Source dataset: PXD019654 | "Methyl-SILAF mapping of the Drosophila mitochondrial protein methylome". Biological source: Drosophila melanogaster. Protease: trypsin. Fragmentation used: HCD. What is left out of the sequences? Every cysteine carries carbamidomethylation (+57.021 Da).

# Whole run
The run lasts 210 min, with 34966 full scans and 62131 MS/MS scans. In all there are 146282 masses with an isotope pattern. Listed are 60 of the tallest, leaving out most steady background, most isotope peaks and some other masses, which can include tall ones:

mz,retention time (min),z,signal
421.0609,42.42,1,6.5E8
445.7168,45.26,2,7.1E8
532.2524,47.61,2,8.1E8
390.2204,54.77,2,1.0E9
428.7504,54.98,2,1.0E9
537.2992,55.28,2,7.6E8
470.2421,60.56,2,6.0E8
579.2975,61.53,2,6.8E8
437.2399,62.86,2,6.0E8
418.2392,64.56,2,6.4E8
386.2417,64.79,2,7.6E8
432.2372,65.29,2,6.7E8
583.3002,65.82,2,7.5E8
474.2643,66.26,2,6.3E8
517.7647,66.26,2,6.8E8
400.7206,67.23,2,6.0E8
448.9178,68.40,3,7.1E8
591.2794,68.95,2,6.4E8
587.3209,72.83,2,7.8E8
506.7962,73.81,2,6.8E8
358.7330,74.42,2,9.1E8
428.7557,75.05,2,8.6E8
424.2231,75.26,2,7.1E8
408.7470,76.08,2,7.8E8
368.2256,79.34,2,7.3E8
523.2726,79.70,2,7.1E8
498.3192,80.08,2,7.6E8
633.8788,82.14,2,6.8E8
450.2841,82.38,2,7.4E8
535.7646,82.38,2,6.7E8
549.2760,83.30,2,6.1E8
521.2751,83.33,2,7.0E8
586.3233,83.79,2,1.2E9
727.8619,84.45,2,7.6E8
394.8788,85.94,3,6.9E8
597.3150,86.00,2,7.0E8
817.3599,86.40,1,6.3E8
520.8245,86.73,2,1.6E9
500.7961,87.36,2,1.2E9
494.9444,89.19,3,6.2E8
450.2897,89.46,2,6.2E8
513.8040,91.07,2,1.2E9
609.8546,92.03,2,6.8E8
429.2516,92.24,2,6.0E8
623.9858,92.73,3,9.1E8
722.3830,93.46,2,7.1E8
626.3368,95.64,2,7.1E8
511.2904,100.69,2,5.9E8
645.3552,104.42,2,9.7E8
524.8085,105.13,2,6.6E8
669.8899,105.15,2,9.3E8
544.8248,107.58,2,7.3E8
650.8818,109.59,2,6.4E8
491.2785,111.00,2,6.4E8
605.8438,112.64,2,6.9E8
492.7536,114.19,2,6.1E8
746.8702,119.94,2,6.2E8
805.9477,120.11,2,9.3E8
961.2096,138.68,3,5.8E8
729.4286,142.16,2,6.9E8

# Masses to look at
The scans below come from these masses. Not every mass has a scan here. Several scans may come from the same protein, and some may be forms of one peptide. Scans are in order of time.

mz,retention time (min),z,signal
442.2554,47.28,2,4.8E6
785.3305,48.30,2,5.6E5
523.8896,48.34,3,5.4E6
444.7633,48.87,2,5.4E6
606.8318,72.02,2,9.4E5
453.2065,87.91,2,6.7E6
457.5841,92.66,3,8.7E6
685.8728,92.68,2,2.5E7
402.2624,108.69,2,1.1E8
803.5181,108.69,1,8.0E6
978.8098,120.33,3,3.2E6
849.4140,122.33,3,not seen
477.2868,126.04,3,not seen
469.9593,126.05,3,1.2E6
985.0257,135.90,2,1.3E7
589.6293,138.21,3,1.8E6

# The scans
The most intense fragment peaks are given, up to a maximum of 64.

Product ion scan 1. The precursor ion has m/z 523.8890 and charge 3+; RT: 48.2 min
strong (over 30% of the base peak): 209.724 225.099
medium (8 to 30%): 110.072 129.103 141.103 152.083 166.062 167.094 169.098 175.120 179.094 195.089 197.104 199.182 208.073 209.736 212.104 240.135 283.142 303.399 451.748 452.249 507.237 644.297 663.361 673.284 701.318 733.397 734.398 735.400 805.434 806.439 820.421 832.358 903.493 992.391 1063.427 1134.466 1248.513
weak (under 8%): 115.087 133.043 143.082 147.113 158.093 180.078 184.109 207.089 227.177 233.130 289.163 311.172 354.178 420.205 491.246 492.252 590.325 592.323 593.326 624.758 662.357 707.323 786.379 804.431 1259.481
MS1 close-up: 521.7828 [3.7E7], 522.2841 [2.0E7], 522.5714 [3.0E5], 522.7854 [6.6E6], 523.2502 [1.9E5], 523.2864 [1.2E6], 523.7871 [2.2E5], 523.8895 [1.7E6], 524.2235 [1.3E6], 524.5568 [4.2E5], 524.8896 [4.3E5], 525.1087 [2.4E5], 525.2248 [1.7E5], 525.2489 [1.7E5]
Potential peptides:
1) SHPNAACMGHSMGGR | 99%
From: sn-1-specific diacylglycerol lipase ABHD11 (CG2059, Q0E5L0)
Fragment matches: imm H at 110.072 | imm C(cam) at 133.043 | y1-NH3 at 158.093 | y1 at 175.120 | a2 at 197.104 | b2-H2O at 207.089 | b2 at 225.099 | PNA internal at 283.142 | y3 at 289.163 | PNAA internal at 354.178 | y4 at 420.205 | b5 at 507.237 | y12(2+) at 624.758 | y6 at 644.297 | y13(2+) at 673.284 | y7 at 701.318 | y8 at 832.358 | y9 at 992.391 | b10 at 1063.427 | y11 at 1134.466 | y12 at 1248.513

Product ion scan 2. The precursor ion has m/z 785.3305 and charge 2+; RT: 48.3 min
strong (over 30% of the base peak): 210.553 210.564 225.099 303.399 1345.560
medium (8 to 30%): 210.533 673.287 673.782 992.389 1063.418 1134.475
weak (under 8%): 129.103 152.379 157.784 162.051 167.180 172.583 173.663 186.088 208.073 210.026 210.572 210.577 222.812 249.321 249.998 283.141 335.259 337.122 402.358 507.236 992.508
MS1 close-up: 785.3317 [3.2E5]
Same neutral mass as scan 1, in a different charge state and at about the same time. Recurring here: scan 1's b2, b5, b10, y9, y11 and y13(2+).
Potential peptides:
1) SHPNAACMGHSMGGR | 90%
From: sn-1-specific diacylglycerol lipase ABHD11 (CG2059, Q0E5L0)
Fragment matches: b2 at 225.099 | PNA internal at 283.141 | b5 at 507.236 | y13(2+) at 673.287 | y9 at 992.389 | b10 at 1063.418 | y11 at 1134.475 | y13 at 1345.560

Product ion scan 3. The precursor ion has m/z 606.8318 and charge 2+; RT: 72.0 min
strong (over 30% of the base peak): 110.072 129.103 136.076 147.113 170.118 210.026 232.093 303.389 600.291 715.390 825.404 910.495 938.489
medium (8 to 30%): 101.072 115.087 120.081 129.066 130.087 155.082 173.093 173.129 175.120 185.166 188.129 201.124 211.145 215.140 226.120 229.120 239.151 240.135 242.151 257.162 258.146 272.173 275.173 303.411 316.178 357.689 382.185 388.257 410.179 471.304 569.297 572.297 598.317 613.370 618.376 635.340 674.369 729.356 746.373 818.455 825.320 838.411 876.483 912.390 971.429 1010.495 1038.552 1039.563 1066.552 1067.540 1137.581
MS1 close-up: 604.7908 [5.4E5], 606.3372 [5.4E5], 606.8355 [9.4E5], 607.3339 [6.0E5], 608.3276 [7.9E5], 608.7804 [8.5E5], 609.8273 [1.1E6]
Potential peptides:
1) REQWPQIQK | 99%
From: sn-1-specific diacylglycerol lipase ABHD11 (CG2059, Q0E5L0)
Fragment matches: imm Q at 101.072 | y1-H2O at 129.103 | y1-NH3 at 130.087 | y1 at 147.113 | y2-H2O at 257.162 | y2-NH3 at 258.146 | y2 at 275.173 | y3 at 388.257 | a4 at 572.297 | p-NH3(2+) at 598.317 | b4 at 600.291 | y5 at 613.370 | b6 at 825.404 | a7 at 910.495 | b7 at 938.489 | a8 at 1038.552 | a8 isotope at 1039.563 | b8 at 1066.552

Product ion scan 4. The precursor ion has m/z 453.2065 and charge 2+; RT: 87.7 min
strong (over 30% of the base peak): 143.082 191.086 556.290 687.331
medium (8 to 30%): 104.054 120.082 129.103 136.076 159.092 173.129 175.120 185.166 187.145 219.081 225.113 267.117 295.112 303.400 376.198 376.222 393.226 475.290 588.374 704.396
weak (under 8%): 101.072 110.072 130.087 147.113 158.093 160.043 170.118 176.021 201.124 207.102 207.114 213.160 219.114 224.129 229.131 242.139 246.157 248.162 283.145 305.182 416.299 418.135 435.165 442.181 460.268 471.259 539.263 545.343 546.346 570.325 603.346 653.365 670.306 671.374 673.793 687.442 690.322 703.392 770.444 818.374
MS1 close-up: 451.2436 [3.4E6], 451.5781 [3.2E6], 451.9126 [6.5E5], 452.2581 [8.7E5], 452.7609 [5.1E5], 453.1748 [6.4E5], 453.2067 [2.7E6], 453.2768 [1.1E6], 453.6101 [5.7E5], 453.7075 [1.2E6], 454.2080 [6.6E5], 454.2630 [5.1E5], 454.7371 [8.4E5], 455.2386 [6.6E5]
Potential peptides:
1) SMMYFAR | 99%
From: sn-1-specific diacylglycerol lipase ABHD11 (CG2059, Q0E5L0)
Fragment matches: imm M at 104.054 | imm F at 120.082 | imm Y at 136.076 | y1-NH3 at 158.093 | y1 at 175.120 | a2 at 191.086 | b2 at 219.081 | FA internal at 219.114 | y2-NH3 at 229.131 | y2 at 246.157 | MY-CO internal at 267.117 | MY internal at 295.112 | y3-NH3 at 376.198 | y3 at 393.226 | MYF internal at 442.181 | y4-NH3 at 539.263 | y4 at 556.290 | y5-NH3 at 670.306 | y5 at 687.331 | y6 at 818.374
Probable co-eluting peptide: KIGGDVTVLVAGTK (3+), giving y1 at 147.113 | y2 at 248.162 | y3 at 305.182 | y4 at 376.222 | b5 at 471.259 | y5 at 475.290 | b6 at 570.325 | y6 at 588.374 | b7 at 671.374 | y7 at 687.442 | b8 at 770.444

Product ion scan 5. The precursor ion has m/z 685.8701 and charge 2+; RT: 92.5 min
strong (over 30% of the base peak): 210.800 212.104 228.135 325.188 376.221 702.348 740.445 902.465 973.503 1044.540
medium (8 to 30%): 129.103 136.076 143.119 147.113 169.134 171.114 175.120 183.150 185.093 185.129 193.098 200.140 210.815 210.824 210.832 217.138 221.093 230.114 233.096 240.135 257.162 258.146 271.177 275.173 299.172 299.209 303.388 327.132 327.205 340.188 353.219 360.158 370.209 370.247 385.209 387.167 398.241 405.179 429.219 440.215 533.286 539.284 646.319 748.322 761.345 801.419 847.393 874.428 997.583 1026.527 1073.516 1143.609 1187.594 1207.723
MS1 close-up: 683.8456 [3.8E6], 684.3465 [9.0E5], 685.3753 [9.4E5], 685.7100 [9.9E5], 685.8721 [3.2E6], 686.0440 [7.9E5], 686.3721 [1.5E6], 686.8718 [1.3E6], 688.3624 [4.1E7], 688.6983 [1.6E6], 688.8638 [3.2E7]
Potential peptides:
1) GGLVAATVYYTQK | 99%
From: MICOS complex subunit MIC13 homolog QIL1 (QIL1, Q9VVH3)
Fragment matches: y1-H2O at 129.103 | imm Y at 136.076 | y1 at 147.113 | a3 at 200.140 | b3 at 228.135 | y2-H2O at 257.162 | y2-NH3 at 258.146 | y2 at 275.173 | a4 at 299.209 | b4 at 327.205 | a5 at 370.247 | y3 at 376.221 | b5 at 398.241 | y4 at 539.284 | y5 at 702.348 | y6 at 801.419 | y7 at 902.465 | y8 at 973.503 | y9-H2O at 1026.527 | y9 at 1044.540 | y10 at 1143.609

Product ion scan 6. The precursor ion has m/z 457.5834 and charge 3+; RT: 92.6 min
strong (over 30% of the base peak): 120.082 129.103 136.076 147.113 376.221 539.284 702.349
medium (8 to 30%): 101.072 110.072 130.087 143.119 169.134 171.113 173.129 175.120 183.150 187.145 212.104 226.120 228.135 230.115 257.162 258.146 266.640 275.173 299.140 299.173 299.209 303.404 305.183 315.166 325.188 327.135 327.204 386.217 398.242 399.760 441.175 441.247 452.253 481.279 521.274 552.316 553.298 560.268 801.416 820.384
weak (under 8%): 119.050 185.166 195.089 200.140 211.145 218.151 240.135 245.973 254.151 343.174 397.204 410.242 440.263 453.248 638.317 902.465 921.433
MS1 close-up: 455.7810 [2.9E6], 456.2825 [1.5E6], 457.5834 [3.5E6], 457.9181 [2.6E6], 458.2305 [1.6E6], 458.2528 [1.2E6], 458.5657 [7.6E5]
Same neutral mass as scan 5, at another charge and at about the same time. Shared peaks include scan 5's b5, y1, y2, y3, y4, y5, y6 and y7.
Potential peptides:
1) GGLVAATVYYTQK | 99%
From: MICOS complex subunit MIC13 homolog QIL1 (QIL1, Q9VVH3)
Fragment matches: imm Q at 101.072 | y1-H2O at 129.103 | y1-NH3 at 130.087 | imm Y at 136.076 | GL-CO internal at 143.119 | y1 at 147.113 | GL internal at 171.113 | a3 at 200.140 | TQ-H2O internal at 212.104 | b3 at 228.135 | TQ internal at 230.115 | y2-H2O at 257.162 | y2-NH3 at 258.146 | y2 at 275.173 | YY-CO internal at 299.140 | a4 at 299.209 | YY internal at 327.135 | b4 at 327.204 | y3 at 376.221 | b5 at 398.242 | y4-H2O at 521.274 | y4 at 539.284 | b7-H2O at 552.316 | y5 at 702.349 | y6 at 801.416 | y7 at 902.465

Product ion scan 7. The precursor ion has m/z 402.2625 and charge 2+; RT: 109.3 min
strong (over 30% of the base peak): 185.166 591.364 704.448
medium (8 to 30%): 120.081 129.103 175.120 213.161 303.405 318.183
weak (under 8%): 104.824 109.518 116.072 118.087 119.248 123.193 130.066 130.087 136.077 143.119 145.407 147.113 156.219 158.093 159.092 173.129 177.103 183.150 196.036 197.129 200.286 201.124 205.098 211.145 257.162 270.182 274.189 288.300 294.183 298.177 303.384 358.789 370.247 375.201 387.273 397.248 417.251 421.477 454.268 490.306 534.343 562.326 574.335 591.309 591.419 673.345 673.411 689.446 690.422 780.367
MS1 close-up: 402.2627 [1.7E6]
Potential peptides:
1) VLGFLVR | 99%
From: MICOS complex subunit MIC13 homolog QIL1 (QIL1, Q9VVH3)
Fragment matches: imm F at 120.081 | y1-NH3 at 158.093 | y1 at 175.120 | GF-CO internal at 177.103 | a2 at 185.166 | GF internal at 205.098 | b2 at 213.161 | y2-NH3 at 257.162 | b3 at 270.182 | y2 at 274.189 | LGF internal at 318.183 | y3-NH3 at 370.247 | y3 at 387.273 | b4 at 417.251 | y4 at 534.343 | y5-NH3 at 574.335 | y5 at 591.364 | y6 at 704.448

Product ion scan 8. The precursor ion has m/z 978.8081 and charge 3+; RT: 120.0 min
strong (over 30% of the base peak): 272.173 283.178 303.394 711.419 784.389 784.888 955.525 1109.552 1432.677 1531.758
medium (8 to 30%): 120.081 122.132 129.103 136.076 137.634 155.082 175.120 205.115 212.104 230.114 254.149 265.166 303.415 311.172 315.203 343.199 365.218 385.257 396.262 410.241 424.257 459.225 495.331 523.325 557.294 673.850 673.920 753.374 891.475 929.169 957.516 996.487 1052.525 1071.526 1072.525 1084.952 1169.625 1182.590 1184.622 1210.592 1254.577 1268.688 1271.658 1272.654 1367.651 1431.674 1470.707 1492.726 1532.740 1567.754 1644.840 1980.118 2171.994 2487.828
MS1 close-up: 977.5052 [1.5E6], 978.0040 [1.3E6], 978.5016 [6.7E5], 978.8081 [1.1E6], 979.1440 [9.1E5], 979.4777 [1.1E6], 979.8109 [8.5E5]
Potential peptides:
1) FDKYQSNLEELPPYTGPTTFICGTR | 90%
From: sn-1-specific diacylglycerol lipase ABHD11 (CG2059, Q0E5L0)
Fragment matches: imm F at 120.081 | imm Y at 136.076 | y1 at 175.120 | y6 at 753.374 | y14(2+) at 784.389 | y14(2+) isotope at 784.888 | b8 at 996.487 | y9 at 1052.525 | y10 at 1109.552 | y21-NH3(2+) at 1182.590 | y11 at 1210.592 | b10 at 1254.577 | b11 at 1367.651 | y13 at 1470.707 | y14 at 1567.754
Probable co-eluting peptide: GPGVLVCSIDNMPTQLPR (2+), giving b2 at 155.082 | b3 at 212.104 | y2 at 272.173 | b4 at 311.172 | y3 at 385.257 | b5 at 424.257 | b6 at 523.325 | y6 at 711.419 | y9 at 1071.526 | y10 at 1184.622 | y12 at 1431.674

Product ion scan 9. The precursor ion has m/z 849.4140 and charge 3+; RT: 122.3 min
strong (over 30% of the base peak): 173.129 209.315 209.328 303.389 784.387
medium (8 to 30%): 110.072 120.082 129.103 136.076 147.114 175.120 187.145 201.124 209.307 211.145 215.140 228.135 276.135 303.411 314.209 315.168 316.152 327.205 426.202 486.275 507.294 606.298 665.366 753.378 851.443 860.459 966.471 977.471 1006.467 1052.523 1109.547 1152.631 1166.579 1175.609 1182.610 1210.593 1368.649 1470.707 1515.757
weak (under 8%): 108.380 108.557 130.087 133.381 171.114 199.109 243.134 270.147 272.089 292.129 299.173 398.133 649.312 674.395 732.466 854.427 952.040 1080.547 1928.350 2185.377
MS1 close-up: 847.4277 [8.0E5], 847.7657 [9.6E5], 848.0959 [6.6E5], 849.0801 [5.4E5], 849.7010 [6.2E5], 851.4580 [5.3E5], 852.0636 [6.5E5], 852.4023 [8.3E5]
Potential peptides:
1) YQSNLEELPPYTGPTTFICGTR with an M+2 precursor | 90%
From: sn-1-specific diacylglycerol lipase ABHD11 (CG2059, Q0E5L0)
Fragment matches: imm F at 120.082 | imm Y at 136.076 | y1 at 175.120 | b2 at 292.129 | b5 at 606.298 | y6 at 753.378 | y14(2+) at 784.387 | y7 at 854.427 | b8 at 977.471 | y9 at 1052.523 | y10 at 1109.547 | y11 at 1210.593 | y13 at 1470.707

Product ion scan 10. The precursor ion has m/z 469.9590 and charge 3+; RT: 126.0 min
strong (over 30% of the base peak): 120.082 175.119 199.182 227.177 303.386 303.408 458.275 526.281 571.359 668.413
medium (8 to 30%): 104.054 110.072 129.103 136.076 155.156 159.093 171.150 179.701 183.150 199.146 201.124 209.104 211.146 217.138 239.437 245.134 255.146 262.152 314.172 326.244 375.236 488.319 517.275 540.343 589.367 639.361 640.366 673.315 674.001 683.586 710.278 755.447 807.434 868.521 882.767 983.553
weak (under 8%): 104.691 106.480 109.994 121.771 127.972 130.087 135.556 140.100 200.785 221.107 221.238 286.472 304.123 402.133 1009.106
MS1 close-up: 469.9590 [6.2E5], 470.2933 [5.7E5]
Potential peptides:
1) LIVVDISPISVPR | 99%
From: sn-1-specific diacylglycerol lipase ABHD11 (CG2059, Q0E5L0)
Fragment matches: y1 at 175.119 | a2 at 199.182 | b2 at 227.177 | y2-NH3 at 255.146 | VVD internal at 314.172 | b3 at 326.244 | y4 at 458.275 | b5 at 540.343 | y5 at 571.359 | y6 at 668.413 | y7 at 755.447 | y8 at 868.521 | y9 at 983.553

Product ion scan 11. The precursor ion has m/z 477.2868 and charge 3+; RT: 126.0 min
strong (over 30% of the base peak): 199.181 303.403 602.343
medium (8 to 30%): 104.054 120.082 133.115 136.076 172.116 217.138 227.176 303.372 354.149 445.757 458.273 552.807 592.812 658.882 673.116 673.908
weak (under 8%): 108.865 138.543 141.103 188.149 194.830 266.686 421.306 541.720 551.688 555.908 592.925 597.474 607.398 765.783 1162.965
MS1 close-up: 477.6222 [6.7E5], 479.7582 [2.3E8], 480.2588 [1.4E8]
Potential peptides:
1) LIVVDISPISVPR with a sodium ion in place of a proton (+21.982 Da) (unlocalised) | 40%
From: sn-1-specific diacylglycerol lipase ABHD11 (CG2059, Q0E5L0), if the peptide is right
Fragment matches: a2 at 199.181 | b2 at 227.176 | y4 at 458.273 | y10(2+) at 552.807 | y11(2+) at 602.343 | y12(2+) at 658.882

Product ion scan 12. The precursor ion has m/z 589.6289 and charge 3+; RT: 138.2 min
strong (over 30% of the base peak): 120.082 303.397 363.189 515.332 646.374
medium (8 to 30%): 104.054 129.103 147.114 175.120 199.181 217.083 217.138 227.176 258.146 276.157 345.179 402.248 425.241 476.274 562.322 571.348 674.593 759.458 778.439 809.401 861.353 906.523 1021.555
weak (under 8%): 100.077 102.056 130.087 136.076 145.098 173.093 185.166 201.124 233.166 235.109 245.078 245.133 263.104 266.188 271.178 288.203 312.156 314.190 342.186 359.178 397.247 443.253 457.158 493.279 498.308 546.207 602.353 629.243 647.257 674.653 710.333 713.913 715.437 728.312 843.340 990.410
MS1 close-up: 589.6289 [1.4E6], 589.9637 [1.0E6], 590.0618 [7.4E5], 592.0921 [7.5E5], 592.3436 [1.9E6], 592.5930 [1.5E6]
Potential peptides:
1) ATEDETVDFIMLNLR | 99%
From: sn-1-specific diacylglycerol lipase ABHD11 (CG2059, Q0E5L0)
Fragment matches: imm E at 102.056 | imm M at 104.054 | imm F at 120.082 | a2 at 145.098 | b2 at 173.093 | y1 at 175.120 | TV internal at 201.124 | ED-CO internal at 217.083 | IM-CO internal at 217.138 | DF-CO internal at 235.109 | ED internal at 245.078 | IM internal at 245.133 | DF internal at 263.104 | y2-NH3 at 271.178 | y2 at 288.203 | MLN internal at 359.178 | y3 at 402.248 | y4-NH3 at 498.308 | y4 at 515.332 | b5 at 546.207 | b6-H2O at 629.243 | y5 at 646.374 | b6 at 647.257 | b7-H2O at 728.312 | y6 at 759.458 | b8-H2O at 843.340 | b8 at 861.353 | y7 at 906.523 | b9-H2O at 990.410 | y8 at 1021.555

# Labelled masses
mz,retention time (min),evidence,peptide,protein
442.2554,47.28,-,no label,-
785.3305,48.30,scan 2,SHPNAACMGHSMGGR,sn-1-specific diacylglycerol lipase ABHD11 (Q0E5L0)
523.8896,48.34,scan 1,SHPNAACMGHSMGGR,sn-1-specific diacylglycerol lipase ABHD11 (Q0E5L0)
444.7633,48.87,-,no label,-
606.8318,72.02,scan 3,REQWPQIQK,sn-1-specific diacylglycerol lipase ABHD11 (Q0E5L0)
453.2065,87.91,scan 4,SMMYFAR,sn-1-specific diacylglycerol lipase ABHD11 (Q0E5L0)
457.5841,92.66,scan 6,GGLVAATVYYTQK,QIL1
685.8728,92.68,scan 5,GGLVAATVYYTQK,QIL1
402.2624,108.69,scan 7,VLGFLVR,QIL1
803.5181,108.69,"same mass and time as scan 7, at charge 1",VLGFLVR,QIL1
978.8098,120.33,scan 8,FDKYQSNLEELPPYTGPTTFICGTR,sn-1-specific diacylglycerol lipase ABHD11 (Q0E5L0)
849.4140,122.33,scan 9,YQSNLEELPPYTGPTTFICGTR with an M+2 precursor,sn-1-specific diacylglycerol lipase ABHD11 (Q0E5L0)
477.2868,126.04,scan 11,"LIVVDISPISVPR plus a sodium ion in place of a proton (+21.982 Da), site not determined (only a guess)","sn-1-specific diacylglycerol lipase ABHD11 (Q0E5L0), if the peptide is right"
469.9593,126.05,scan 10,LIVVDISPISVPR,sn-1-specific diacylglycerol lipase ABHD11 (Q0E5L0)
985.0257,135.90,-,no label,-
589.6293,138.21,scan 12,ATEDETVDFIMLNLR,sn-1-specific diacylglycerol lipase ABHD11 (Q0E5L0)

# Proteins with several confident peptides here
- Scans 1, 2, 3, 4, 8, 9, 10 and 12: 7 peptides of sn-1-specific diacylglycerol lipase ABHD11 (CG2059, Q0E5L0). These scans cover residues 117-138, 147-159, 196-210, 234-258 and 264-272 of its 308 residues. Scan 11 may belong here too.
- Scans 5, 6 and 7: 2 peptides of MICOS complex subunit MIC13 homolog QIL1 (QIL1, Q9VVH3). These scans cover residues 2-21 of its 122 residues.